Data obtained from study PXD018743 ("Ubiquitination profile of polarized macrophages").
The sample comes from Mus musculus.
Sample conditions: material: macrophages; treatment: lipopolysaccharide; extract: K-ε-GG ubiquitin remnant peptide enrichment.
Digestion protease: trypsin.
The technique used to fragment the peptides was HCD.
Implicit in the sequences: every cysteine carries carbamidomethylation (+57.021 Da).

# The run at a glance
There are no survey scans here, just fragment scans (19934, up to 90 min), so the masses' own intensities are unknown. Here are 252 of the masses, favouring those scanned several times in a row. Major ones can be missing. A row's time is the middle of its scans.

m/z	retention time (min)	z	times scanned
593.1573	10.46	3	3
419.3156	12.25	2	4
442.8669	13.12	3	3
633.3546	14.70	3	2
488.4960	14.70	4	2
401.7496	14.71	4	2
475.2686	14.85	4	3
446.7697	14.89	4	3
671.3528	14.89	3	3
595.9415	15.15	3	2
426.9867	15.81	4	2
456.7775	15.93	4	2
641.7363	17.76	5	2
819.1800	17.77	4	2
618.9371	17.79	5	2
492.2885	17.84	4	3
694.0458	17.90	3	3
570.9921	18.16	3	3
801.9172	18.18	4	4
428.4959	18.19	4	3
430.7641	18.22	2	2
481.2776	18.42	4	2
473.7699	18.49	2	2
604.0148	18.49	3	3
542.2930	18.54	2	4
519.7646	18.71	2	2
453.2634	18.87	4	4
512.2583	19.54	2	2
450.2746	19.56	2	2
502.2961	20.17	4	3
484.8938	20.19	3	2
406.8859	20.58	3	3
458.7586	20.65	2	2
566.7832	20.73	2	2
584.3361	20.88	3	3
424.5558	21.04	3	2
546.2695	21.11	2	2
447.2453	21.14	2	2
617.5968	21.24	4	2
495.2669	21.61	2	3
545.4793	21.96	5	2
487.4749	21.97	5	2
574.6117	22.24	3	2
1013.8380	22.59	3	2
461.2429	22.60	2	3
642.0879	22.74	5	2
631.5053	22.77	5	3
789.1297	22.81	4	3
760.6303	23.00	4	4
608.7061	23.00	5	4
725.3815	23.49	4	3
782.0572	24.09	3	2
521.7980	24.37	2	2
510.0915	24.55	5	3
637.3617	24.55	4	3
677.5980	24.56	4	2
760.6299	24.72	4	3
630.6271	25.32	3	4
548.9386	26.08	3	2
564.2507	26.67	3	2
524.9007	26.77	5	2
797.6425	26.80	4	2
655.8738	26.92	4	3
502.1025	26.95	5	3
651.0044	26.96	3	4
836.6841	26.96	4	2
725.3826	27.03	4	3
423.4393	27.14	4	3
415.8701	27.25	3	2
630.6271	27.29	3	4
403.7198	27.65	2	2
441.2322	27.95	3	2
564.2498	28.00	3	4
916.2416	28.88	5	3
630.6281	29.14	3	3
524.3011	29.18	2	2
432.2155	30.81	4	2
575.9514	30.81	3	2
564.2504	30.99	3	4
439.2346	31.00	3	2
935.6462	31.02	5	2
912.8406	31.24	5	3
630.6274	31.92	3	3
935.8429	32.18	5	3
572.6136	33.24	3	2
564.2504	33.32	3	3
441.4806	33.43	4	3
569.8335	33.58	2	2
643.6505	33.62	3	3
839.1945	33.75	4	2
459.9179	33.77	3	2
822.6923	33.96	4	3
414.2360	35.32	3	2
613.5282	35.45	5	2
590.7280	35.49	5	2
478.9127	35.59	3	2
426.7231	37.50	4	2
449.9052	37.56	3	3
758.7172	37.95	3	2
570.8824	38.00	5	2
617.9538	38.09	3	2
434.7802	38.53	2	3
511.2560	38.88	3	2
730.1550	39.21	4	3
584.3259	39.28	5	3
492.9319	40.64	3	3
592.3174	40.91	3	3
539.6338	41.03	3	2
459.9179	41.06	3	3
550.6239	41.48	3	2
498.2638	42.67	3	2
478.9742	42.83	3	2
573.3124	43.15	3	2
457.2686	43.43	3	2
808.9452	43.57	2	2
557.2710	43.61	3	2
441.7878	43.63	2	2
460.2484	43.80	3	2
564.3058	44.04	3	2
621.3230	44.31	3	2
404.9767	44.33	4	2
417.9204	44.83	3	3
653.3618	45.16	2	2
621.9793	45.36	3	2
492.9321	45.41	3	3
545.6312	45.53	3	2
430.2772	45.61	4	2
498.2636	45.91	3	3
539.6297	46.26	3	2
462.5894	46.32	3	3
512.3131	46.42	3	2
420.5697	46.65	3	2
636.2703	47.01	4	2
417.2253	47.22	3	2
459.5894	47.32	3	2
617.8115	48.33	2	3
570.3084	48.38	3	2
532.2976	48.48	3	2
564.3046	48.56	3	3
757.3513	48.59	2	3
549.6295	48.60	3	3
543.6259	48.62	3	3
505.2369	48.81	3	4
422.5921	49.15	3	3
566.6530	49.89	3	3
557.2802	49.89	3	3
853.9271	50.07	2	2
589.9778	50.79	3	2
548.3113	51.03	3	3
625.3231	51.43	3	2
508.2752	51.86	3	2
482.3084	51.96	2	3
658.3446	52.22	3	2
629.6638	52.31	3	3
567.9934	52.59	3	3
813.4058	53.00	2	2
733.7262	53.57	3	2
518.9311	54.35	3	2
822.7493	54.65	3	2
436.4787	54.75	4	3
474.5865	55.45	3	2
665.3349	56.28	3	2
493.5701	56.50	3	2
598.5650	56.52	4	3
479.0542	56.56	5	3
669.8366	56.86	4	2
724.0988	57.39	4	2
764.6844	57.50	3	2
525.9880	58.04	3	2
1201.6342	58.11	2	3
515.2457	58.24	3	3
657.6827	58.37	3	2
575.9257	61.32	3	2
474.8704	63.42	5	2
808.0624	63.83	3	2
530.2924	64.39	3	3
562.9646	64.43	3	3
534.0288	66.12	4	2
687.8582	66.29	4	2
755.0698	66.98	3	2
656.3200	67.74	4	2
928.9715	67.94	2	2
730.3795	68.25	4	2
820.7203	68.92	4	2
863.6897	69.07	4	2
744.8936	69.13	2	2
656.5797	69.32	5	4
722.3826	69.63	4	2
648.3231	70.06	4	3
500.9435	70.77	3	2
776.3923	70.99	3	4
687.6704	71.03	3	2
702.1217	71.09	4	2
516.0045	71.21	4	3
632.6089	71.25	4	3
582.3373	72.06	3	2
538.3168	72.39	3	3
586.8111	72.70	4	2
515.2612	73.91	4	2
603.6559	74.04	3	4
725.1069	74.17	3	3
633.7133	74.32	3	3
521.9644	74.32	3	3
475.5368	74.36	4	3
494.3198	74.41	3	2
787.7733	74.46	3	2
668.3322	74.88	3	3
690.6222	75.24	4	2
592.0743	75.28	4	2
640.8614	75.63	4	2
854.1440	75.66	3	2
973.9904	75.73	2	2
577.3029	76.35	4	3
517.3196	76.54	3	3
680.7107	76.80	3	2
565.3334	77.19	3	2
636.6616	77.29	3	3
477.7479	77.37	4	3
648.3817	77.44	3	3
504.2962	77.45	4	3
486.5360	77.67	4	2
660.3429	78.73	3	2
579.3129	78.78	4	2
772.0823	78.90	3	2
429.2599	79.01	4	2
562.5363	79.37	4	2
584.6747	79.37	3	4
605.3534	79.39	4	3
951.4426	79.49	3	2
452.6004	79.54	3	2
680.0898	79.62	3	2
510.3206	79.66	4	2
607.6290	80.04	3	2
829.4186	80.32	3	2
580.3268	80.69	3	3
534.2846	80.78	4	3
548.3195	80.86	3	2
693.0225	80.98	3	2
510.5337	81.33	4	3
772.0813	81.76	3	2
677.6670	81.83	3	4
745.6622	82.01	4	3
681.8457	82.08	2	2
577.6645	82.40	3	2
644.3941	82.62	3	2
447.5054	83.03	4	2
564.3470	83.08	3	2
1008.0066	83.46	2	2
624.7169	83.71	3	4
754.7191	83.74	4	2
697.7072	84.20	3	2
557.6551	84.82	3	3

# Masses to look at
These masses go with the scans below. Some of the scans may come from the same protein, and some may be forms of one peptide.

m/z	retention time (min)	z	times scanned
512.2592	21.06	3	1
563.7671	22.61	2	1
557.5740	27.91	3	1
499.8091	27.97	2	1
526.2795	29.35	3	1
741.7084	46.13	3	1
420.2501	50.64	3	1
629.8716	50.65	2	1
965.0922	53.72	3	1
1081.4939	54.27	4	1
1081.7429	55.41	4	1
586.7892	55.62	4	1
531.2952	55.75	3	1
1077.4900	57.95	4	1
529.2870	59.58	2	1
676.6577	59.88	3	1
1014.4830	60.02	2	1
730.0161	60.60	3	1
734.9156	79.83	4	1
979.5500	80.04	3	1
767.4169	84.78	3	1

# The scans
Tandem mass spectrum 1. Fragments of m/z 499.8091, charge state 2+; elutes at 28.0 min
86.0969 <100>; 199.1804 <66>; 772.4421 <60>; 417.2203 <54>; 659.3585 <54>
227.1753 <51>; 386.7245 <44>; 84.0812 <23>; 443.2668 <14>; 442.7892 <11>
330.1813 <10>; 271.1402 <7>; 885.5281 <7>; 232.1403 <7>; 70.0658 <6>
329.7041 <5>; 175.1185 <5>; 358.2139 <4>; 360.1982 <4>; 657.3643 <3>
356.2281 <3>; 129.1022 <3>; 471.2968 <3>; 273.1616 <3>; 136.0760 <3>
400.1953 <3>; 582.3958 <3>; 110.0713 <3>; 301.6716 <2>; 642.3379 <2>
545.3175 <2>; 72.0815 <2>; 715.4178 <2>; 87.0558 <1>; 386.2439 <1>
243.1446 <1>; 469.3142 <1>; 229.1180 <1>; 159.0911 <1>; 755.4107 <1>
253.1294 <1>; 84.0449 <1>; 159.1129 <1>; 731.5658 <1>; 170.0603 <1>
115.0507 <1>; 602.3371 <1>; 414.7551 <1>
Best hit: LLIK[GG]GQGR
Estimated probability: 0.99
From: E3 ubiquitin-protein ligase DTX3L (Dtx3l, Q3UIR3)
Marked peaks:
| m/z | ion |
|---|---|
| 175.1185 | y1+ |
| 232.1403 | y2+ |
| 360.1982 | y3+ |
| 417.2203 | y4+ |
| 659.3585 | y5+ |
| 330.1813 | y5++ |
| 772.4421 | y6+ |
| 386.7245 | y6++ |
| 885.5281 | y7+ |
| 443.2668 | y7++ |
| 227.1753 | b2+ |
| 582.3958 | b4+ |
| 400.1953 | y4-NH3+ |
| 642.3379 | y5-NH3+ |
| 755.4107 | y6-NH3+ |
| 199.1804 | a2+ |
| 356.2281 | int IK[GG] |
| 469.3142 | int LIK[GG] |
| 84.0449 | imm. Q-NH3 |
| 86.0969 | imm. L/I |

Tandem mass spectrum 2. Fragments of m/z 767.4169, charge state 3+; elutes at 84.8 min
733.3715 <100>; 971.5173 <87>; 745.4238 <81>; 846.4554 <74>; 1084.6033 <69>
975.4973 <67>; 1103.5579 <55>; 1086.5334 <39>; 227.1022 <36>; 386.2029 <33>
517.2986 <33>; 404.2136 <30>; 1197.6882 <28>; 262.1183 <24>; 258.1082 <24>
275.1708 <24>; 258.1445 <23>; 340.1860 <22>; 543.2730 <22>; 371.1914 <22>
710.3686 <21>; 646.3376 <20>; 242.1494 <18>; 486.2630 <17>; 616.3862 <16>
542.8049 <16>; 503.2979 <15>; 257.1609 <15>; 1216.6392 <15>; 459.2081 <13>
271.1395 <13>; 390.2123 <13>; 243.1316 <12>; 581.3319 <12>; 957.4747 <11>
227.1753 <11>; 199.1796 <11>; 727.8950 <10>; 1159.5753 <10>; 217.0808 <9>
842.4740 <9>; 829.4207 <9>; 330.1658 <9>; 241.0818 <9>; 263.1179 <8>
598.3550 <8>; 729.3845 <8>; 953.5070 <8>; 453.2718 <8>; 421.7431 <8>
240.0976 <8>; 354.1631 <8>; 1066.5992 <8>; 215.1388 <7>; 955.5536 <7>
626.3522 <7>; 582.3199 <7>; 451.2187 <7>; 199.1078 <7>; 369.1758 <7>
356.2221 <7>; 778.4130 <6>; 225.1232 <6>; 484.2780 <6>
Best hit: FK[GG]LLEPELLQEISEIEQK
Estimated probability: 0.99
From: E3 ubiquitin-protein ligase DTX3L (Dtx3l, Q3UIR3)
Marked peaks:
| m/z | ion |
|---|---|
| 275.1708 | y2+ |
| 404.2136 | y3+ |
| 517.2986 | y4+ |
| 646.3376 | y5+ |
| 733.3715 | y6+ |
| 846.4554 | y7+ |
| 975.4973 | y8+ |
| 1103.5579 | y9+ |
| 1216.6392 | y10+ |
| 778.4130 | y13++ |
| 390.2123 | b2+ |
| 503.2979 | b3+ |
| 616.3862 | b4+ |
| 745.4238 | b5+ |
| 842.4740 | b6+ |
| 421.7431 | b6++ |
| 971.5173 | b7+ |
| 486.2630 | b7++ |
| 1084.6033 | b8+ |
| 542.8049 | b8++ |
| 1197.6882 | b9+ |
| 727.8950 | b11++ |
| 257.1609 | y2-H2O+ |
| 258.1445 | y2-NH3+ |
| 386.2029 | y3-H2O+ |
| 1086.5334 | y9-NH3+ |
| 543.2730 | y9-H2O++ |
| 953.5070 | b7-H2O+ |
| 1066.5992 | b8-H2O+ |
| 199.1078 | int EP-CO |
| 199.1796 | int LL-CO |
| 215.1388 | int LE-CO |
| 217.0808 | int SE |
| 225.1232 | int LE-H2O |
| 227.1022 | int EP |
| 227.1753 | int LL |
| 240.0976 | int QE-H2O |
| 242.1494 | int LQ |
| 243.1316 | int LE |
| 258.1082 | int QE |
| 330.1658 | int EIS |
| 340.1860 | int LEP |
| 371.1914 | int LQE |
| 453.2718 | int LLEP |
| 459.2081 | int EISE |
| 484.2780 | int ELLQ |
| 581.3319 | int PELLQ |
| 598.3550 | int K[GG]LLE |
| 710.3686 | int PELLQE |

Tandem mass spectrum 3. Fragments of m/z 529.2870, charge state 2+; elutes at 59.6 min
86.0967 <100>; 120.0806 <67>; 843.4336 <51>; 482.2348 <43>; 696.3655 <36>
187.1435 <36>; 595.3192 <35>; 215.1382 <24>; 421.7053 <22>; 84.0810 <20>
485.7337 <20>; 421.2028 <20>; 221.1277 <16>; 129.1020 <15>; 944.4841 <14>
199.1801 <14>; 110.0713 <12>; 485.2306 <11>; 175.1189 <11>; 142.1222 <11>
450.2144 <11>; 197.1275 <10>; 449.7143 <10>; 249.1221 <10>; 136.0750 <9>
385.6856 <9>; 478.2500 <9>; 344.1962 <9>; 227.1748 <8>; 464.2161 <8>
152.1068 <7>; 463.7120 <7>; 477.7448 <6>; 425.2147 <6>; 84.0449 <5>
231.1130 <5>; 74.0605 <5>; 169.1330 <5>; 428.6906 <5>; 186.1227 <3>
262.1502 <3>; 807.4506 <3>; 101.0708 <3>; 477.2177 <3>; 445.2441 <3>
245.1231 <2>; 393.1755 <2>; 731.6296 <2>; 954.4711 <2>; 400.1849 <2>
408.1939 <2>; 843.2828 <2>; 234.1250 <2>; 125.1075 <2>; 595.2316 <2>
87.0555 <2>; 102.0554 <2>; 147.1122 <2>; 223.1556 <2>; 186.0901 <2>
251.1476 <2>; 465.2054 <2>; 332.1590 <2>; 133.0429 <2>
Best hit: LTFTIGYSR
Estimated probability: 0.99
From: E3 ubiquitin-protein ligase DTX3L (Dtx3l, Q3UIR3)
Marked peaks:
| m/z | ion |
|---|---|
| 175.1189 | y1+ |
| 262.1502 | y2+ |
| 425.2147 | y3+ |
| 482.2348 | y4+ |
| 595.3192 | y5+ |
| 696.3655 | y6+ |
| 843.4336 | y7+ |
| 944.4841 | y8+ |
| 215.1382 | b2+ |
| 245.1231 | y2-NH3+ |
| 465.2054 | y4-NH3+ |
| 197.1275 | b2-H2O+ |
| 344.1962 | b3-H2O+ |
| 445.2441 | b4-H2O+ |
| 187.1435 | a2+ |
| 221.1277 | int TF-CO |
| 231.1130 | int TF-H2O |
| 249.1221 | int TF |
| 74.0605 | imm. T |
| 86.0967 | imm. L/I |
| 120.0806 | imm. F |
| 136.0750 | imm. Y |

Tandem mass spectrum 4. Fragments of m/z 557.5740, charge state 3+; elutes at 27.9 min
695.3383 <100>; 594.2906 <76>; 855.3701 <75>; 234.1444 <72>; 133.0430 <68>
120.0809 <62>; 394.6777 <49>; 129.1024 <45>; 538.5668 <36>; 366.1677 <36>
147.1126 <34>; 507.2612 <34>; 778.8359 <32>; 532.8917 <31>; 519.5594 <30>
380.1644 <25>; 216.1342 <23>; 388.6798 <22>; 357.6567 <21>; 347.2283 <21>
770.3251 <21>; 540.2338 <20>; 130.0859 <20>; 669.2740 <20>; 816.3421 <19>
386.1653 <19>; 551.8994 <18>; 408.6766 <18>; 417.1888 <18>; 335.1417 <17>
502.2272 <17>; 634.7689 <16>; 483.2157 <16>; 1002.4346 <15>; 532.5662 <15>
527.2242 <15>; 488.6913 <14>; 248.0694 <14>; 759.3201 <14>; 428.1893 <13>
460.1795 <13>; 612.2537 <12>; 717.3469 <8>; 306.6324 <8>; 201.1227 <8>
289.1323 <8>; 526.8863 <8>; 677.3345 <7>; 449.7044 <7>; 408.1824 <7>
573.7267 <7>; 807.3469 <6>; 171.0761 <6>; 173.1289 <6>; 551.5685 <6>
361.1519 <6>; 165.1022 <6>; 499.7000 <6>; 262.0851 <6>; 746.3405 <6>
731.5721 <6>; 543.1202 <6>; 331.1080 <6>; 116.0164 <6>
Best hit: CK[GG]HEFCTSCISK
Estimated probability: 0.99
From: E3 ubiquitin-protein ligase DTX3L (Dtx3l, Q3UIR3)
Marked peaks:
| m/z | ion |
|---|---|
| 147.1126 | y1+ |
| 234.1444 | y2+ |
| 347.2283 | y3+ |
| 507.2612 | y4+ |
| 594.2906 | y5+ |
| 695.3383 | y6+ |
| 855.3701 | y7+ |
| 428.1893 | y7++ |
| 1002.4346 | y8+ |
| 634.7689 | y10++ |
| 540.2338 | b3+ |
| 669.2740 | b4+ |
| 335.1417 | b4++ |
| 816.3421 | b5+ |
| 408.6766 | b5++ |
| 488.6913 | b6++ |
| 129.1024 | y1-H2O+ |
| 130.0859 | y1-NH3+ |
| 216.1342 | y2-H2O+ |
| 289.1323 | y5-NH3++ |
| 573.7267 | b8-H2O++ |
| 133.0430 | a1+ |
| 551.5685 | precursor-H2O+++ |
| 551.8994 | precursor-NH3+++ |
| 173.1289 | int IS-CO |
| 201.1227 | int IS |
| 248.0694 | int SC |
| 262.0851 | int CT |
| 361.1519 | int SCI |
| 120.0809 | imm. F |

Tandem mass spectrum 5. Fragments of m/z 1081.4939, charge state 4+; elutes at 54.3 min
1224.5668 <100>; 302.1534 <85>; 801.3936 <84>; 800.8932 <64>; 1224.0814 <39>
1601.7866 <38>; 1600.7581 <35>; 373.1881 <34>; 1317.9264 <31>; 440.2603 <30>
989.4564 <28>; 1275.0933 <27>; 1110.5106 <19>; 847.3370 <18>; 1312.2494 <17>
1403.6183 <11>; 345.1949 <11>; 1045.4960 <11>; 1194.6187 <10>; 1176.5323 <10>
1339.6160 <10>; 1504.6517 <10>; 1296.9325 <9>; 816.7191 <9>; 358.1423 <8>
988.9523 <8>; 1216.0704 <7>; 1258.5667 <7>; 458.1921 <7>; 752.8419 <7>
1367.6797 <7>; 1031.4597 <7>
Best hit: MGLAPSSGEK[GG]LAM[Oxidation]DQETPMEISSSDPHGDQQENAALPAPR
Estimated probability: 0.50
Lower-ranked matches: MGLAPSSGEK[GG]LAMDQETPM[Oxidation]EISSSDPHGDQQENAALPAPR 0.10; something unlisted 0.40
The peaks do not settle the modification site.
From: E3 ubiquitin-protein ligase DTX3L (Dtx3l, Q3UIR3), if the peptide is right
Marked peaks (first sequence):
| m/z | ion |
|---|---|
| 440.2603 | y4+ |
| 1194.6187 | y11+ |
| 800.8932 | y15++ |
| 988.9523 | y19++ |
| 1045.4960 | y20++ |
| 302.1534 | b3+ |
| 373.1881 | b4+ |
| 345.1949 | a4+ |
| 358.1423 | int PME |
| 801.3936 | y15++ isotope |

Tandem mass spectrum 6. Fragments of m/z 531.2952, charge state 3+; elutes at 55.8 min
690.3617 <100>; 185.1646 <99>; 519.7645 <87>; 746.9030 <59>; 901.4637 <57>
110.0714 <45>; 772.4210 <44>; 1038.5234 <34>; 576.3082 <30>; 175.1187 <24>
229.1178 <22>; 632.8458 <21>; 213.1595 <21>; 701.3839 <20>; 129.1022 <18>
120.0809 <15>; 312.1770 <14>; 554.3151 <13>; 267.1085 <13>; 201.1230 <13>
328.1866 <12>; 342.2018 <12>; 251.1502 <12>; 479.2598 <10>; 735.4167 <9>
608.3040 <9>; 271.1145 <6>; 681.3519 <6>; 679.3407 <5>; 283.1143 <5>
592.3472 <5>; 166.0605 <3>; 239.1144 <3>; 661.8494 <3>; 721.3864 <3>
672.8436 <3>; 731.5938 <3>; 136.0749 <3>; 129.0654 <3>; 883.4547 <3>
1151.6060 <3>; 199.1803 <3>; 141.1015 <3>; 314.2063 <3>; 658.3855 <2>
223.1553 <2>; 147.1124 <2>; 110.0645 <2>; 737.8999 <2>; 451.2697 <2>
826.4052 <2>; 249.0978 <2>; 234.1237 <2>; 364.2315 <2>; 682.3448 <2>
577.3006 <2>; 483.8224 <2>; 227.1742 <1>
Best hit: VLDLLHEAFK[GG]HR
Estimated probability: 0.99
From: E3 ubiquitin-protein ligase DTX3L (Dtx3l, Q3UIR3)
Marked peaks:
| m/z | ion |
|---|---|
| 175.1187 | y1+ |
| 312.1770 | y2+ |
| 554.3151 | y3+ |
| 701.3839 | y4+ |
| 772.4210 | y5+ |
| 901.4637 | y6+ |
| 1038.5234 | y7+ |
| 519.7645 | y7++ |
| 1151.6060 | y8+ |
| 576.3082 | y8++ |
| 632.8458 | y9++ |
| 690.3617 | y10++ |
| 746.9030 | y11++ |
| 213.1595 | b2+ |
| 328.1866 | b3+ |
| 883.4547 | y6-H2O+ |
| 681.3519 | y10-H2O++ |
| 737.8999 | y11-H2O++ |
| 185.1646 | a2+ |
| 199.1803 | int LL-CO |
| 201.1230 | int LD-CO |
| 223.1553 | int LH-CO |
| 227.1742 | int LL |
| 229.1178 | int LD |
| 239.1144 | int HE-CO |
| 249.0978 | int HE-H2O |
| 251.1502 | int LH |
| 267.1085 | int HE |
| 342.2018 | int LDL |
| 364.2315 | int LLH |
| 479.2598 | int DLLH |
| 110.0714 | imm. H |
| 120.0809 | imm. F |

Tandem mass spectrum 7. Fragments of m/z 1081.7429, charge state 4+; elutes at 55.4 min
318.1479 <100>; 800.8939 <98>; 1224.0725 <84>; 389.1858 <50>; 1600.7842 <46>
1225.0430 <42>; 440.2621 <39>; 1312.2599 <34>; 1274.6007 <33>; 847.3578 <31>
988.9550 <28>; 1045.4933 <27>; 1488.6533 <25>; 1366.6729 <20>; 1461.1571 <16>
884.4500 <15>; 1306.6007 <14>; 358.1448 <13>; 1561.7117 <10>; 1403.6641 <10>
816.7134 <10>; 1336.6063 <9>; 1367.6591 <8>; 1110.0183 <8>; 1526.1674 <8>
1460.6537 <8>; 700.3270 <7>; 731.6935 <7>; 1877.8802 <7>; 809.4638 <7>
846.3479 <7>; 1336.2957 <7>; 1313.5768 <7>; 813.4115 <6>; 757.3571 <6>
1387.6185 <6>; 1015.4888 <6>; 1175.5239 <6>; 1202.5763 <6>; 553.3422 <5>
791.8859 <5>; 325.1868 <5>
Best hit: M[Oxidation]GLAPSSGEK[GG]LAMDQETPMEISSSDPHGDQQENAALPAPR at M+1
Estimated probability: 0.85
Lower-ranked matches: M[Oxidation]GLAPSSGEK[GG]LAMDQ[Deamidated]ETPMEISSSDPHGDQQENAALPAPR 0.05
The 1 Da shift has two readings: isotope or deamidation.
From: E3 ubiquitin-protein ligase DTX3L (Dtx3l, Q3UIR3)
Marked peaks (first sequence):
| m/z | ion |
|---|---|
| 440.2621 | y4+ |
| 553.3422 | y5+ |
| 809.4638 | y8+ |
| 1366.6729 | y13+ |
| 1600.7842 | y15+ |
| 800.8939 | y15++ |
| 988.9550 | y19++ |
| 1045.4933 | y20++ |
| 1110.0183 | y21++ |
| 1175.5239 | y22++ |
| 1224.0725 | y23++ |
| 1274.6007 | y24++ |
| 1460.6537 | y27++ |
| 1526.1674 | y28++ |
| 1561.7117 | y29++ |
| 1312.2599 | y36+++ |
| 318.1479 | b3+ |
| 389.1858 | b4+ |
| 1403.6641 | b13+ |
| 791.8859 | y15-H2O++ |
| 325.1868 | b4-CH4SO+ |
| 358.1448 | int PME |
| 700.3270 | int PSSGEK[GG] |
| 1461.1571 | y27++ isotope |

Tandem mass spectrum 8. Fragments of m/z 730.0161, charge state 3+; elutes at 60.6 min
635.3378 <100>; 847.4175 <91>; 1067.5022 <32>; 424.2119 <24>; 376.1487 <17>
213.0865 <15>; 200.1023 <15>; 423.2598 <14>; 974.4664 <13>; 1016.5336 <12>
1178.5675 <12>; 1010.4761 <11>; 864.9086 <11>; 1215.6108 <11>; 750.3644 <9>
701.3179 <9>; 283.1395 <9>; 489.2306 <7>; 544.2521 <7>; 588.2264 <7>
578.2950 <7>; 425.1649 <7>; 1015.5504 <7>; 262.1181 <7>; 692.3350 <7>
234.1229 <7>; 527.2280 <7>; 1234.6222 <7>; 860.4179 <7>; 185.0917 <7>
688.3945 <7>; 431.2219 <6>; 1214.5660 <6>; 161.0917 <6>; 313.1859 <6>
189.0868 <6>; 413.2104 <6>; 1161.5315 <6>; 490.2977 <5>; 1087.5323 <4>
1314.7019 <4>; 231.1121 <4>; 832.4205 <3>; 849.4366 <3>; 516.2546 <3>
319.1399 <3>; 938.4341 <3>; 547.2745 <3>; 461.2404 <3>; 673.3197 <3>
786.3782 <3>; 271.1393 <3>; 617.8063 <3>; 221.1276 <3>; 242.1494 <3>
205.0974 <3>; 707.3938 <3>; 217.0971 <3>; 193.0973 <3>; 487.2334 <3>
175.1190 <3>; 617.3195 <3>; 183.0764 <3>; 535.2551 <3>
Best hit: TSK[GG]FGGPANFGYPDPDYLK
Estimated probability: 0.99
From: E3 ubiquitin-protein ligase DTX3L (Dtx3l, Q3UIR3)
Marked peaks:
| m/z | ion |
|---|---|
| 423.2598 | y3+ |
| 635.3378 | y5+ |
| 750.3644 | y6+ |
| 847.4175 | y7+ |
| 424.2119 | y7++ |
| 1010.4761 | y8+ |
| 1067.5022 | y9+ |
| 1214.5660 | y10+ |
| 189.0868 | b2+ |
| 431.2219 | b3+ |
| 578.2950 | b4+ |
| 692.3350 | b6+ |
| 860.4179 | b8+ |
| 974.4664 | b9+ |
| 1178.5675 | b11+ |
| 617.3195 | y5-H2O+ |
| 413.2104 | b3-H2O+ |
| 1161.5315 | b11-NH3+ |
| 161.0917 | a2+ |
| 185.0917 | int PD-CO |
| 205.0974 | int FG |
| 213.0865 | int PD |
| 234.1229 | int NF-CO |
| 262.1181 | int NF |
| 283.1395 | int PAN |
| 319.1399 | int NFG |
| 376.1487 | int YPD |
| 425.1649 | int PDPD |
| 489.2306 | int PDYL |
| 588.2264 | int PDPDY |

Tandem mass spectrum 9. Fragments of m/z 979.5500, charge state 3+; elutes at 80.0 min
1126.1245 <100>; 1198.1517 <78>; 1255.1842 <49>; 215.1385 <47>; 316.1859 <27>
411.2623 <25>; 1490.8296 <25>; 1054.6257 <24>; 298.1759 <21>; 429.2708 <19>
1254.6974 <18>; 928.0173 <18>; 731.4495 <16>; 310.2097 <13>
Best hit: TLTLLGSPADISAATEK[GG]VSQGLGLRPVK
Estimated probability: 0.90
From: E3 ubiquitin-protein ligase DTX3L (Dtx3l, Q3UIR3)
Marked peaks:
| m/z | ion |
|---|---|
| 1054.6257 | y10+ |
| 928.0173 | y17++ |
| 1126.1245 | y21++ |
| 1198.1517 | y23++ |
| 1254.6974 | y24++ |
| 215.1385 | b2+ |
| 316.1859 | b3+ |
| 429.2708 | b4+ |
| 298.1759 | b3-H2O+ |
| 411.2623 | b4-H2O+ |

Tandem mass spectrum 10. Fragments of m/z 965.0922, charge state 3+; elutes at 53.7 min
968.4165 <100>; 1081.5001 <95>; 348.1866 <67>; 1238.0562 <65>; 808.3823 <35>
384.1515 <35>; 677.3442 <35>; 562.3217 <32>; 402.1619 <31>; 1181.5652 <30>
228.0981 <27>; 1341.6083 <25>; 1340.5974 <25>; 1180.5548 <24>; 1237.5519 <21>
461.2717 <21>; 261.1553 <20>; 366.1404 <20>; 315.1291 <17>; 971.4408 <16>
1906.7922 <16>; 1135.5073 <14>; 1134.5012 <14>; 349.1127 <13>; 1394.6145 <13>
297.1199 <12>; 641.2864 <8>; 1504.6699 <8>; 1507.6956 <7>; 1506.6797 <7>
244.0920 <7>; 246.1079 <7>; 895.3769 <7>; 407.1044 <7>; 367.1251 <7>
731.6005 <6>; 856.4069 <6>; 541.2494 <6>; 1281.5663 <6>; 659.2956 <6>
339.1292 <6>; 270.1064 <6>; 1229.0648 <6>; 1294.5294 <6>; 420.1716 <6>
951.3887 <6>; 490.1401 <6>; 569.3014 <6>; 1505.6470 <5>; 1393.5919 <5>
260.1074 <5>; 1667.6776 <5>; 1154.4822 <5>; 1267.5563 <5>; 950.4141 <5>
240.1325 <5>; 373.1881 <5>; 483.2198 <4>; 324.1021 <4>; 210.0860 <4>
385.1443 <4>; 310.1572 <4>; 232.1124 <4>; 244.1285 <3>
Best hit: GTSSSPAASK[GG]GTEDYCVICMDTISNK
Estimated probability: 0.99
From: E3 ubiquitin-protein ligase DTX3L (Dtx3l, Q3UIR3)
Marked peaks:
| m/z | ion |
|---|---|
| 261.1553 | y2+ |
| 348.1866 | y3+ |
| 461.2717 | y4+ |
| 562.3217 | y5+ |
| 677.3442 | y6+ |
| 808.3823 | y7+ |
| 968.4165 | y8+ |
| 1081.5001 | y9+ |
| 541.2494 | y9++ |
| 1340.5974 | y11+ |
| 1237.5519 | y21++ |
| 246.1079 | b3+ |
| 420.1716 | b5+ |
| 659.2956 | b8+ |
| 244.1285 | y2-NH3+ |
| 951.3887 | y8-NH3+ |
| 228.0981 | b3-H2O+ |
| 315.1291 | b4-H2O+ |
| 402.1619 | b5-H2O+ |
| 641.2864 | b8-H2O+ |
| 971.4408 | b10-NH3+ |
| 232.1124 | int CV-CO |
| 240.1325 | int PAA |
| 260.1074 | int CV |
| 324.1021 | int YC |
| 373.1881 | int CVI |
| 407.1044 | int CMD |
| 569.3014 | int PAASK[GG] |
| 1341.6083 | y11+ isotope |

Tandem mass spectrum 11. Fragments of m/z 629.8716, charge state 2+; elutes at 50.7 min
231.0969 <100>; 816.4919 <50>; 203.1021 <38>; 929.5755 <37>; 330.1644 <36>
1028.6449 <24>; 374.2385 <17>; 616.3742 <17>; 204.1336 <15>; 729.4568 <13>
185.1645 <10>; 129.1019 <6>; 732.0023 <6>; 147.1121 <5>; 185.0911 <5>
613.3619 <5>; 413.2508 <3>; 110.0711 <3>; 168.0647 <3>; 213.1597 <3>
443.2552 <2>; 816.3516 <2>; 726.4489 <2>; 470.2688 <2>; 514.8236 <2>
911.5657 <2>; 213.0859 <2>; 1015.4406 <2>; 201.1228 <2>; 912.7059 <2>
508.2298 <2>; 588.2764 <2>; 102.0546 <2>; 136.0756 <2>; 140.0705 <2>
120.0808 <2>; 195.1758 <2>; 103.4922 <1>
Best hit: TEVLSLK[GG]GLGK
Estimated probability: 0.99
From: E3 ubiquitin-protein ligase DTX3L (Dtx3l, Q3UIR3)
Marked peaks:
| m/z | ion |
|---|---|
| 147.1121 | y1+ |
| 204.1336 | y2+ |
| 374.2385 | y4+ |
| 616.3742 | y5+ |
| 729.4568 | y6+ |
| 816.4919 | y7+ |
| 929.5755 | y8+ |
| 1028.6449 | y9+ |
| 514.8236 | y9++ |
| 231.0969 | b2+ |
| 330.1644 | b3+ |
| 129.1019 | y1-H2O+ |
| 911.5657 | y8-H2O+ |
| 213.0859 | b2-H2O+ |
| 203.1021 | a2+ |
| 185.1645 | int VL-CO |
| 201.1228 | int LS |
| 213.1597 | int VL |
| 413.2508 | int LK[GG]G |
| 470.2688 | int K[GG]GLG |
| 102.0546 | imm. E |

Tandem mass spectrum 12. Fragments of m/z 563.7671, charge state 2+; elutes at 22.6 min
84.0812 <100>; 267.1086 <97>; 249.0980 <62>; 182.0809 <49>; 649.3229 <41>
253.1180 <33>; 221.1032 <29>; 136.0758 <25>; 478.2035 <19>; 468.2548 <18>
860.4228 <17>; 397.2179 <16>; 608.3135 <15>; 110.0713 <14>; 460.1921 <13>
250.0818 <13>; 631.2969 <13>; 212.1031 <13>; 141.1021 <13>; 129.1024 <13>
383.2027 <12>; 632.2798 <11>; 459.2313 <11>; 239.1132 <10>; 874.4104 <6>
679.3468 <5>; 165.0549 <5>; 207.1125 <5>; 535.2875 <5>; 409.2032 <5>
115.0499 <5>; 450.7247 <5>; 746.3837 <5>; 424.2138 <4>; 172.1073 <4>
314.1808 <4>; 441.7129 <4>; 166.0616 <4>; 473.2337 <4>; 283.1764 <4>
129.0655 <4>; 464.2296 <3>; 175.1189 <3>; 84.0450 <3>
Best hit: EHPNPGK[GG]AY
Estimated probability: 0.99
From: E3 ubiquitin-protein ligase DTX3L (Dtx3l, Q3UIR3)
Marked peaks:
| m/z | ion |
|---|---|
| 182.0809 | y1+ |
| 253.1180 | y2+ |
| 649.3229 | y5+ |
| 860.4228 | y7+ |
| 267.1086 | b2+ |
| 478.2035 | b4+ |
| 632.2798 | b6+ |
| 874.4104 | b7+ |
| 473.2337 | b8++ |
| 249.0980 | b2-H2O+ |
| 460.1921 | b4-H2O+ |
| 464.2296 | b8-H2O++ |
| 239.1132 | a2+ |
| 212.1031 | int PN |
| 314.1808 | int K[GG]A |
| 397.2179 | int PGK[GG] |
| 468.2548 | int PGK[GG]A |
| 608.3135 | int PNPGK[GG] |
| 679.3468 | int PNPGK[GG]A |
| 84.0450 | imm. E-H2O |
| 110.0713 | imm. H |
| 136.0758 | imm. Y |

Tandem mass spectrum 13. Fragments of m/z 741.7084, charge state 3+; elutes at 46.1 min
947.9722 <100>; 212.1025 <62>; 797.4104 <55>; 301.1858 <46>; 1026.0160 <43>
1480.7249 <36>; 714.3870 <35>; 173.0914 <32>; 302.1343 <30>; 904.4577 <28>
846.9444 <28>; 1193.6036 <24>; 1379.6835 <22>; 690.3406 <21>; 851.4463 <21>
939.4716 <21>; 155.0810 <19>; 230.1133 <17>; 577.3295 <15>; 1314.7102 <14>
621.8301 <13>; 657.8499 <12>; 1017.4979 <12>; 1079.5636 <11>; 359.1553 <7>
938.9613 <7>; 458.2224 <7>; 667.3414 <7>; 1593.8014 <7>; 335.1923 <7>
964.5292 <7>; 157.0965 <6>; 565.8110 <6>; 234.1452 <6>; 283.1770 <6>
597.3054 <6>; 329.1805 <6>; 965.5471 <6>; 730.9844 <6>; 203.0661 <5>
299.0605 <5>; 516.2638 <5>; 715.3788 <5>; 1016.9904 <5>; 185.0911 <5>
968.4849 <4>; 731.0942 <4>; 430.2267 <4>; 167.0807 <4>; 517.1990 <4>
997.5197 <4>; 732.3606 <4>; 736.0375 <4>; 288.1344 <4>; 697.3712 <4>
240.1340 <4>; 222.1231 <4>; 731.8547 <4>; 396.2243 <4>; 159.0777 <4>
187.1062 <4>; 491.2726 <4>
Best hit: ATGVSDVITWNDIHHK[GG]TSK
Estimated probability: 0.99
From: E3 ubiquitin-protein ligase DTX3L (Dtx3l, Q3UIR3)
Marked peaks:
| m/z | ion |
|---|---|
| 234.1452 | y2+ |
| 335.1923 | y3+ |
| 577.3295 | y4+ |
| 714.3870 | y5+ |
| 851.4463 | y6+ |
| 964.5292 | y7+ |
| 1079.5636 | y8+ |
| 1193.6036 | y9+ |
| 597.3054 | y9++ |
| 1379.6835 | y10+ |
| 690.3406 | y10++ |
| 1480.7249 | y11+ |
| 1593.8014 | y12+ |
| 797.4104 | y12++ |
| 846.9444 | y13++ |
| 904.4577 | y14++ |
| 947.9722 | y15++ |
| 997.5197 | y16++ |
| 1026.0160 | y17++ |
| 173.0914 | b2+ |
| 230.1133 | b3+ |
| 329.1805 | b4+ |
| 697.3712 | y5-NH3+ |
| 731.8547 | y11-H2O++ |
| 732.3606 | y11-NH3++ |
| 938.9613 | y15-H2O++ |
| 939.4716 | y15-NH3++ |
| 1017.4979 | y17-NH3++ |
| 155.0810 | b2-H2O+ |
| 212.1025 | b3-H2O+ |
| 301.1858 | a4+ |
| 736.0375 | precursor-NH3+++ |
| 157.0965 | int GV |
| 159.0777 | int TG |
| 187.1062 | int VS |
| 203.0661 | int SD |
| 288.1344 | int TW |
| 302.1343 | int VSD |
| 359.1553 | int GVSD |

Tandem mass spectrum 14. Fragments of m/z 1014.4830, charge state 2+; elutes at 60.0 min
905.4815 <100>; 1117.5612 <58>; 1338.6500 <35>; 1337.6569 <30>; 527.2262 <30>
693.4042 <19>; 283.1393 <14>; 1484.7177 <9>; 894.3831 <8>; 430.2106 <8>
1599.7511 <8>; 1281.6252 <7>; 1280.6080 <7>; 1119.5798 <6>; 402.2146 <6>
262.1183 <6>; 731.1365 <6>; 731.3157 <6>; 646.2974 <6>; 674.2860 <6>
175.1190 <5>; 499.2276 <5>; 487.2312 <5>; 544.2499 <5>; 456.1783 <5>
Best hit: FGGPANFGYPDPDYLK[GG]R
Estimated probability: 0.99
From: E3 ubiquitin-protein ligase DTX3L (Dtx3l, Q3UIR3)
Marked peaks:
| m/z | ion |
|---|---|
| 175.1190 | y1+ |
| 693.4042 | y4+ |
| 905.4815 | y6+ |
| 1117.5612 | y8+ |
| 1337.6569 | y10+ |
| 1484.7177 | y11+ |
| 262.1183 | b3+ |
| 430.2106 | b5+ |
| 544.2499 | b6+ |
| 527.2262 | b6-NH3+ |
| 674.2860 | b7-NH3+ |
| 731.3157 | b8-NH3+ |
| 894.3831 | b9-NH3+ |
| 402.2146 | a5+ |
| 283.1393 | int PAN |
| 487.2312 | int PANFG |
| 1338.6500 | y10+ isotope |

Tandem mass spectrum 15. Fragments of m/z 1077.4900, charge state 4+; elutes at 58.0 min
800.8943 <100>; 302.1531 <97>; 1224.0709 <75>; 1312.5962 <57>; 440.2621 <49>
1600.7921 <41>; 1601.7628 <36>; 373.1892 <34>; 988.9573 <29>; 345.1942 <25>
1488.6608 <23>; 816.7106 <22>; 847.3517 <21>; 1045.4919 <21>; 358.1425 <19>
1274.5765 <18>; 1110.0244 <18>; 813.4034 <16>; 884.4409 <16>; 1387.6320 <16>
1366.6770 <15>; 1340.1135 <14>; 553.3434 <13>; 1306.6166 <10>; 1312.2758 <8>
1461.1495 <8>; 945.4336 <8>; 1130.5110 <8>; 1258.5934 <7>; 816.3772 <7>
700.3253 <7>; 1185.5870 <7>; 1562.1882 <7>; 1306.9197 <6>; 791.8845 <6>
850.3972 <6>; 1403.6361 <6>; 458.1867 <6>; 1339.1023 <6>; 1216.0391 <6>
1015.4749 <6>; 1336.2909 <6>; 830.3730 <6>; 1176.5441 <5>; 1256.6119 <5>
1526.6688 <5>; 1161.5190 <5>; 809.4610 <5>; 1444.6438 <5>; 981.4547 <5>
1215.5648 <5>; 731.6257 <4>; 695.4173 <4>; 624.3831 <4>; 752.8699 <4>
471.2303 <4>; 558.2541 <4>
Best hit: MGLAPSSGEK[GG]LAMDQETPMEISSSDPHGDQQENAALPAPR
Estimated probability: 0.90
From: E3 ubiquitin-protein ligase DTX3L (Dtx3l, Q3UIR3)
Marked peaks:
| m/z | ion |
|---|---|
| 440.2621 | y4+ |
| 553.3434 | y5+ |
| 624.3831 | y6+ |
| 695.4173 | y7+ |
| 809.4610 | y8+ |
| 1366.6770 | y13+ |
| 1600.7921 | y15+ |
| 800.8943 | y15++ |
| 945.4336 | y18++ |
| 988.9573 | y19++ |
| 1045.4919 | y20++ |
| 1110.0244 | y21++ |
| 1224.0709 | y23++ |
| 816.3772 | y23+++ |
| 1274.5765 | y24++ |
| 1339.1023 | y25++ |
| 1312.2758 | y36+++ |
| 302.1531 | b3+ |
| 373.1892 | b4+ |
| 830.3730 | b9+ |
| 1185.5870 | b11+ |
| 1256.6119 | b12+ |
| 791.8845 | y15-H2O++ |
| 1215.5648 | y23-NH3++ |
| 345.1942 | a4+ |
| 358.1425 | int PME |
| 458.1867 | int PSSGE |
| 558.2541 | int PMEIS |
| 700.3253 | int PSSGEK[GG] |

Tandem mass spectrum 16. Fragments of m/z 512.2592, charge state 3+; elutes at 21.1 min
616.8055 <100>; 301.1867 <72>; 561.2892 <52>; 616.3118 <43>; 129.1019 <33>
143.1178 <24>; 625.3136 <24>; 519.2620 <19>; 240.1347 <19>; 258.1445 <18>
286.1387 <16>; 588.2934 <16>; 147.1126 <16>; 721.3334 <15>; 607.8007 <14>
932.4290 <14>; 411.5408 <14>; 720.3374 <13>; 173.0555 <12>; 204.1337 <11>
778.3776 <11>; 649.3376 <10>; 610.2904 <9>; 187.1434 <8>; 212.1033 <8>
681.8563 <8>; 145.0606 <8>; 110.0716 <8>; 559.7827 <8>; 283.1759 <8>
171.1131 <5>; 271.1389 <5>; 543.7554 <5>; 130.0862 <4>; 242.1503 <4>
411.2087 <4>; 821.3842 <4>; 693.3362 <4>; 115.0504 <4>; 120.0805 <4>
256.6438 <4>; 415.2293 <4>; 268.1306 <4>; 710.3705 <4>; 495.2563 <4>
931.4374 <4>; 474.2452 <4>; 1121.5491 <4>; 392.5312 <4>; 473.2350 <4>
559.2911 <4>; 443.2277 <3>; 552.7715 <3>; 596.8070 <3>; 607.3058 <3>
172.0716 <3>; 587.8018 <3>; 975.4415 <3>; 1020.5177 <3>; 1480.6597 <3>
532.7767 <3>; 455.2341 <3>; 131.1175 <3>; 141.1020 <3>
Best hit: DGIQTK[GG]EHPNPGK
Estimated probability: 0.99
From: E3 ubiquitin-protein ligase DTX3L (Dtx3l, Q3UIR3)
Marked peaks:
| m/z | ion |
|---|---|
| 147.1126 | y1+ |
| 204.1337 | y2+ |
| 301.1867 | y3+ |
| 415.2293 | y4+ |
| 256.6438 | y5++ |
| 649.3376 | y6+ |
| 778.3776 | y7+ |
| 1020.5177 | y8+ |
| 1121.5491 | y9+ |
| 561.2892 | y9++ |
| 625.3136 | y10++ |
| 681.8563 | y11++ |
| 710.3705 | y12++ |
| 173.0555 | b2+ |
| 286.1387 | b3+ |
| 129.1019 | y1-H2O+ |
| 130.0862 | y1-NH3+ |
| 283.1759 | y3-H2O+ |
| 495.2563 | y5-NH3+ |
| 552.7715 | y9-NH3++ |
| 616.3118 | y10-H2O++ |
| 616.8055 | y10-NH3++ |
| 268.1306 | b3-H2O+ |
| 145.0606 | a2+ |
| 258.1445 | a3+ |
| 143.1178 | int GI-CO |
| 171.1131 | int GI |
| 212.1033 | int PN |
| 242.1503 | int IQ |
| 473.2350 | int TK[GG]E |
| 610.2904 | int TK[GG]EH |
| 110.0716 | imm. H |

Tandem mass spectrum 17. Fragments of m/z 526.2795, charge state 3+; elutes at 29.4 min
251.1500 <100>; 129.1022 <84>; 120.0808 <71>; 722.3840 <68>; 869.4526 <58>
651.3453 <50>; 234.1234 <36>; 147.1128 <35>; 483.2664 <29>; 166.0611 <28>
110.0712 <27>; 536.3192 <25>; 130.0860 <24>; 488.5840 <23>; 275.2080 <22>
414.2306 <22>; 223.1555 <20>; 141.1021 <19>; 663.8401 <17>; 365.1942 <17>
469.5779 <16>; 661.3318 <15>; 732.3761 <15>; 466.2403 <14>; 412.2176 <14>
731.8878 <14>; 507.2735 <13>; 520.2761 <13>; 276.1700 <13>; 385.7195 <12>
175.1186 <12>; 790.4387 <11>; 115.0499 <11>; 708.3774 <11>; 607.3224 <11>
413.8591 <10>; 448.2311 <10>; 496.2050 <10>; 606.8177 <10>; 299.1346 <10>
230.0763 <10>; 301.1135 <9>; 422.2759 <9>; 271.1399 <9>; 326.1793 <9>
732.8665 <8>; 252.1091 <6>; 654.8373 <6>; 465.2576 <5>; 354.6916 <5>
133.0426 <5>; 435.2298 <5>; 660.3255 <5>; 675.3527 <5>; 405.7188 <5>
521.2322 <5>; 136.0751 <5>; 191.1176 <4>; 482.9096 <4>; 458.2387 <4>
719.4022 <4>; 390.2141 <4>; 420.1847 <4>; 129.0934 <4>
Best hit: LHNTK[GG]FADNFKK
Estimated probability: 0.99
From: E3 ubiquitin-protein ligase DTX3L (Dtx3l, Q3UIR3)
Marked peaks:
| m/z | ion |
|---|---|
| 147.1128 | y1+ |
| 275.2080 | y2+ |
| 422.2759 | y3+ |
| 536.3192 | y4+ |
| 651.3453 | y5+ |
| 326.1793 | y5++ |
| 722.3840 | y6+ |
| 869.4526 | y7+ |
| 435.2298 | y7++ |
| 606.8177 | y9++ |
| 663.8401 | y10++ |
| 732.3761 | y11++ |
| 488.5840 | y11+++ |
| 251.1500 | b2+ |
| 365.1942 | b3+ |
| 466.2403 | b4+ |
| 708.3774 | b5+ |
| 354.6916 | b5++ |
| 129.1022 | y1-H2O+ |
| 130.0860 | y1-NH3+ |
| 654.8373 | y10-H2O++ |
| 448.2311 | b4-H2O+ |
| 223.1555 | a2+ |
| 520.2761 | precursor-H2O+++ |
| 230.0763 | int DN |
| 252.1091 | int HN |
| 276.1700 | int FK |
| 301.1135 | int ADN |
| 390.2141 | int K[GG]F |
| 458.2387 | int NTK[GG] |
| 110.0712 | imm. H |
| 120.0808 | imm. F |
| 607.3224 | y9++ isotope |

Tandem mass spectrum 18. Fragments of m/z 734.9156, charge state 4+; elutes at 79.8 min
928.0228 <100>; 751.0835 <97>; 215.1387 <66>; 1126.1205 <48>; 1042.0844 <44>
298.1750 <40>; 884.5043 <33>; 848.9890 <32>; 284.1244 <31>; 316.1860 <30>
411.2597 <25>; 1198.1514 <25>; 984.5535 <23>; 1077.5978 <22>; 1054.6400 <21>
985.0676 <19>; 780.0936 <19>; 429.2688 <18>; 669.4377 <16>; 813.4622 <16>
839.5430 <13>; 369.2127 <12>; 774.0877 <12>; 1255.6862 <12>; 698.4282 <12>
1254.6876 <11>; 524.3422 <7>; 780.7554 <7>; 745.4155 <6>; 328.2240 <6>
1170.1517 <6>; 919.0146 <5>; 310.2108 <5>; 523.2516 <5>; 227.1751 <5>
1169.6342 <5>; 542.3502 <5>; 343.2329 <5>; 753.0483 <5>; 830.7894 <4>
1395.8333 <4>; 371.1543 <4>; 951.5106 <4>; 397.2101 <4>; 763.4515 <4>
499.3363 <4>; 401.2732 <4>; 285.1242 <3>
Same neutral mass as scan 9, in a different charge state and at about the same time. Recurring here: that scan's b2+, b3+, b4+, y10+, y17++, y21++, y23++ and y24++.
Best hit: TLTLLGSPADISAATEK[GG]VSQGLGLRPVK
Estimated probability: 0.99
From: E3 ubiquitin-protein ligase DTX3L (Dtx3l, Q3UIR3)
Marked peaks:
| m/z | ion |
|---|---|
| 343.2329 | y3+ |
| 499.3363 | y4+ |
| 669.4377 | y6+ |
| 839.5430 | y8+ |
| 1054.6400 | y10+ |
| 1395.8333 | y12+ |
| 698.4282 | y12++ |
| 813.4622 | y14++ |
| 848.9890 | y15++ |
| 884.5043 | y16++ |
| 928.0228 | y17++ |
| 984.5535 | y18++ |
| 1042.0844 | y19++ |
| 1077.5978 | y20++ |
| 1126.1205 | y21++ |
| 751.0835 | y21+++ |
| 780.0936 | y22+++ |
| 1198.1514 | y23++ |
| 1254.6876 | y24++ |
| 215.1387 | b2+ |
| 316.1860 | b3+ |
| 429.2688 | b4+ |
| 542.3502 | b5+ |
| 1169.6342 | b12+ |
| 919.0146 | y17-H2O++ |
| 298.1750 | b3-H2O+ |
| 411.2597 | b4-H2O+ |
| 524.3422 | b5-H2O+ |
| 951.5106 | b10-H2O+ |
| 401.2732 | a4+ |
| 227.1751 | int LL |
| 284.1244 | int PAD |
| 310.2108 | int LTL-H2O |
| 328.2240 | int LTL |
| 371.1543 | int SPAD |
| 397.2101 | int PADI |

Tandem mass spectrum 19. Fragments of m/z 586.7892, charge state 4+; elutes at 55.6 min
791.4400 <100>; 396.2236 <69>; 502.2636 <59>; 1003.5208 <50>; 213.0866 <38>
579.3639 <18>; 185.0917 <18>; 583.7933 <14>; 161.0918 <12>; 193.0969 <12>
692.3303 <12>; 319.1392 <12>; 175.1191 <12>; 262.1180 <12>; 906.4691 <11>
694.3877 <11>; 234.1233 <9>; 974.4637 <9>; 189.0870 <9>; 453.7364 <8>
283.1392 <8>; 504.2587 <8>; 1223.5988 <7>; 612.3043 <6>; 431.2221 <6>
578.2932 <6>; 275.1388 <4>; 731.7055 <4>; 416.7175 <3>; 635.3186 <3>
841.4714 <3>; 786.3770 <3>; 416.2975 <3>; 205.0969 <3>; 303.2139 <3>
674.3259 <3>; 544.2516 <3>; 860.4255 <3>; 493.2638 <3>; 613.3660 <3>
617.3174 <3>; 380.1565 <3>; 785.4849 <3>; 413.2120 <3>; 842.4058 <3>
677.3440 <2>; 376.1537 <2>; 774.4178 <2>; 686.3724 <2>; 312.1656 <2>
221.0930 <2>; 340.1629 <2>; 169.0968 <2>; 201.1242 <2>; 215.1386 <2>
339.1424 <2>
Against scan 8, the neutral mass is about 156.10 Da heavier. The peaks in common include scan 8's b2+, b3+, b4+, b6+, b8+ and b9+. Shifted by that mass, divided by the ion's charge: that scan's y3+ to 579.3639 (y4+ here), y5+ to 791.4400 (y6+ here), y6+ to 906.4691 (y7+ here), y7+ to 1003.5208 (y8+ here), y7++ to 502.2636 (y8++ here).
Best hit: TSK[GG]FGGPANFGYPDPDYLKR
Estimated probability: 0.99
From: E3 ubiquitin-protein ligase DTX3L (Dtx3l, Q3UIR3)
Marked peaks:
| m/z | ion |
|---|---|
| 175.1191 | y1+ |
| 303.2139 | y2+ |
| 416.2975 | y3+ |
| 579.3639 | y4+ |
| 694.3877 | y5+ |
| 791.4400 | y6+ |
| 396.2236 | y6++ |
| 906.4691 | y7+ |
| 453.7364 | y7++ |
| 1003.5208 | y8+ |
| 502.2636 | y8++ |
| 583.7933 | y9++ |
| 1223.5988 | y10+ |
| 612.3043 | y10++ |
| 189.0870 | b2+ |
| 431.2221 | b3+ |
| 578.2932 | b4+ |
| 635.3186 | b5+ |
| 692.3303 | b6+ |
| 860.4255 | b8+ |
| 974.4637 | b9+ |
| 774.4178 | y6-NH3+ |
| 493.2638 | y8-H2O++ |
| 413.2120 | b3-H2O+ |
| 674.3259 | b6-H2O+ |
| 842.4058 | b8-H2O+ |
| 161.0918 | a2+ |
| 169.0968 | int PA |
| 185.0917 | int PD-CO |
| 193.0969 | int GY-CO |
| 205.0969 | int FG |
| 213.0866 | int PD |
| 221.0930 | int GY |
| 234.1233 | int NF-CO |
| 262.1180 | int NF |
| 283.1392 | int PAN |
| 319.1392 | int NFG |
| 340.1629 | int GPAN |
| 504.2587 | int K[GG]FGG |

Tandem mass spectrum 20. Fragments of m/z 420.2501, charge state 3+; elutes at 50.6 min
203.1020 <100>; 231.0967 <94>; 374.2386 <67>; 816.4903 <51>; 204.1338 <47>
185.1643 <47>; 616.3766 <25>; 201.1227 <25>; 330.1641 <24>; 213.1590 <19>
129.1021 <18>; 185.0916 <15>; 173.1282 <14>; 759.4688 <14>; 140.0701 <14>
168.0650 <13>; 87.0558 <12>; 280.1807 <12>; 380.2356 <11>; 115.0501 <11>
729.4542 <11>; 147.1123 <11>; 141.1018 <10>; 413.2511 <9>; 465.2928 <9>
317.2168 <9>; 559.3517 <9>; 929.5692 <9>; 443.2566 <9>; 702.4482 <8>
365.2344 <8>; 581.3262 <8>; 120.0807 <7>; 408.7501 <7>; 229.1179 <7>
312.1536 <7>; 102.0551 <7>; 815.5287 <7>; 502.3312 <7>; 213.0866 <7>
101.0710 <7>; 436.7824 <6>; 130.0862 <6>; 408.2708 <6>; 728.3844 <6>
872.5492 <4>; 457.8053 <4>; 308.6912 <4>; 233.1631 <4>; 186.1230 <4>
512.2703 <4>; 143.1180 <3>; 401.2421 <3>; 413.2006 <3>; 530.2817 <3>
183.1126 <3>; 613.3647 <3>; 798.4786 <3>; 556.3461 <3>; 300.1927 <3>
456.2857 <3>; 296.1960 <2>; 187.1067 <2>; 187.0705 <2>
Same neutral mass as scan 11, in a different charge state and at about the same time. Recurring here: scan 11's b3+, y1+, y2+, y4+, y5+, y6+, y7+ and y8+.
Best hit: TEVLSLK[GG]GLGK
Estimated probability: 0.99
From: E3 ubiquitin-protein ligase DTX3L (Dtx3l, Q3UIR3)
Marked peaks:
| m/z | ion |
|---|---|
| 147.1123 | y1+ |
| 204.1338 | y2+ |
| 317.2168 | y3+ |
| 374.2386 | y4+ |
| 616.3766 | y5+ |
| 308.6912 | y5++ |
| 729.4542 | y6+ |
| 365.2344 | y6++ |
| 816.4903 | y7+ |
| 408.7501 | y7++ |
| 929.5692 | y8+ |
| 465.2928 | y8++ |
| 231.0967 | b2+ |
| 330.1641 | b3+ |
| 530.2817 | b5+ |
| 129.1021 | y1-H2O+ |
| 130.0862 | y1-NH3+ |
| 186.1230 | y2-H2O+ |
| 187.1067 | y2-NH3+ |
| 300.1927 | y3-NH3+ |
| 798.4786 | y7-H2O+ |
| 456.2857 | y8-H2O++ |
| 213.0866 | b2-H2O+ |
| 312.1536 | b3-H2O+ |
| 512.2703 | b5-H2O+ |
| 203.1020 | a2+ |
| 173.1282 | int LS-CO |
| 183.1126 | int LS-H2O |
| 185.1643 | int VL-CO |
| 201.1227 | int LS |
| 213.1590 | int VL |
| 229.1179 | int EV |
| 413.2511 | int LK[GG]G |
| 443.2566 | int SLK[GG] |
| 556.3461 | int LSLK[GG] |
| 102.0551 | imm. E |

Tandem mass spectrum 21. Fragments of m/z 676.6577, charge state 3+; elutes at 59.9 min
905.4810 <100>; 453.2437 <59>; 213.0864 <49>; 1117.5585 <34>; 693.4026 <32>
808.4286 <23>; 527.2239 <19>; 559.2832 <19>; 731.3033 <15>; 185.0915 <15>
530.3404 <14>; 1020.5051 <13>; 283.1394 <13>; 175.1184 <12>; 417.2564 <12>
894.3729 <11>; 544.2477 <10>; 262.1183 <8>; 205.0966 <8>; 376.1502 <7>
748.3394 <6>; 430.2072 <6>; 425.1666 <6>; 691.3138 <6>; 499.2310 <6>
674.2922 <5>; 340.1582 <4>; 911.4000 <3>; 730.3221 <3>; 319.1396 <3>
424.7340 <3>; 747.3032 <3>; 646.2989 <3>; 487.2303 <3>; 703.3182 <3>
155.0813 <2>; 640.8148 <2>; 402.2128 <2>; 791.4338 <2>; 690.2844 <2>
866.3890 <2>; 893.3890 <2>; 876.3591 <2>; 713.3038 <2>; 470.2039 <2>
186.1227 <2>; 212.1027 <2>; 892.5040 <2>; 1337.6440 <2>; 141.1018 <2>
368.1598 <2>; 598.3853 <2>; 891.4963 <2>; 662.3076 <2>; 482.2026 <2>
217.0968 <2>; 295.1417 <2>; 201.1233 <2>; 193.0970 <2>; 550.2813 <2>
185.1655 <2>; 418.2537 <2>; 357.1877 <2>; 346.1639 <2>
The same neutral mass as scan 14, in a different charge state and at about the same time. Recurring here: scan 14's b3+, b5+, b6+, y1+, y4+, y6+, y8+ and y10+.
Best hit: FGGPANFGYPDPDYLK[GG]R
Estimated probability: 0.99
From: E3 ubiquitin-protein ligase DTX3L (Dtx3l, Q3UIR3)
Marked peaks:
| m/z | ion |
|---|---|
| 175.1184 | y1+ |
| 417.2564 | y2+ |
| 530.3404 | y3+ |
| 693.4026 | y4+ |
| 808.4286 | y5+ |
| 905.4810 | y6+ |
| 453.2437 | y6++ |
| 1020.5051 | y7+ |
| 1117.5585 | y8+ |
| 559.2832 | y8++ |
| 640.8148 | y9++ |
| 1337.6440 | y10+ |
| 205.0966 | b2+ |
| 262.1183 | b3+ |
| 430.2072 | b5+ |
| 544.2477 | b6+ |
| 691.3138 | b7+ |
| 748.3394 | b8+ |
| 911.4000 | b9+ |
| 550.2813 | y8-H2O++ |
| 527.2239 | b6-NH3+ |
| 674.2922 | b7-NH3+ |
| 730.3221 | b8-H2O+ |
| 893.3890 | b9-H2O+ |
| 894.3729 | b9-NH3+ |
| 402.2128 | a5+ |
| 155.0813 | int GP |
| 185.0915 | int PD-CO |
| 212.1027 | int GGP |
| 213.0864 | int PD |
| 283.1394 | int PAN |
| 319.1396 | int NFG |
| 340.1582 | int GPAN |
| 368.1598 | int FGY |
| 376.1502 | int YPD |
| 425.1666 | int PDPD |
| 482.2026 | int NFGY |
| 487.2303 | int PANFG |

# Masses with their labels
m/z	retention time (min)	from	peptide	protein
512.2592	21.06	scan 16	DGIQTK[GG]EHPNPGK	Dtx3l
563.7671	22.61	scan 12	EHPNPGK[GG]AY	Dtx3l
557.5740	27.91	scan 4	CK[GG]HEFCTSCISK	Dtx3l
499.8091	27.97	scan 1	LLIK[GG]GQGR	Dtx3l
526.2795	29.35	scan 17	LHNTK[GG]FADNFKK	Dtx3l
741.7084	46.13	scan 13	ATGVSDVITWNDIHHK[GG]TSK	Dtx3l
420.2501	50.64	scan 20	TEVLSLK[GG]GLGK	Dtx3l
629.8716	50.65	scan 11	TEVLSLK[GG]GLGK	Dtx3l
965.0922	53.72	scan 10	GTSSSPAASK[GG]GTEDYCVICMDTISNK	Dtx3l
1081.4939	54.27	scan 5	MGLAPSSGEK[GG]LAM[Oxidation]DQETPMEISSSDPHGDQQENAALPAPR (uncertain)	Dtx3l, if the peptide is right
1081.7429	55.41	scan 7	M[Oxidation]GLAPSSGEK[GG]LAMDQETPMEISSSDPHGDQQENAALPAPR at M+1	Dtx3l
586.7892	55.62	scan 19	TSK[GG]FGGPANFGYPDPDYLKR	Dtx3l
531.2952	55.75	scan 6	VLDLLHEAFK[GG]HR	Dtx3l
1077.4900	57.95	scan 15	MGLAPSSGEK[GG]LAMDQETPMEISSSDPHGDQQENAALPAPR	Dtx3l
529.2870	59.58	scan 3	LTFTIGYSR	Dtx3l
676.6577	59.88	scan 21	FGGPANFGYPDPDYLK[GG]R	Dtx3l
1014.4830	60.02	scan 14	FGGPANFGYPDPDYLK[GG]R	Dtx3l
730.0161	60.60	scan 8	TSK[GG]FGGPANFGYPDPDYLK	Dtx3l
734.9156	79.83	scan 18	TLTLLGSPADISAATEK[GG]VSQGLGLRPVK	Dtx3l
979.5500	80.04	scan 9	TLTLLGSPADISAATEK[GG]VSQGLGLRPVK	Dtx3l
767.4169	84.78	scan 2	FK[GG]LLEPELLQEISEIEQK	Dtx3l

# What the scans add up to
- Scans 1, 2, 3, 4, 6, 7, 8, 9, 10, 11, 12, 13, 14, 15, 16, 17, 18, 19, 20 and 21: 16 peptides of E3 ubiquitin-protein ligase DTX3L (Dtx3l, Q3UIR3). These scans cover residues 337-372, 389-406, 454-464, 469-480, 514-579, 585-596, 649-663 and 681-737 of its 748 residues. Scan 5 may belong here too.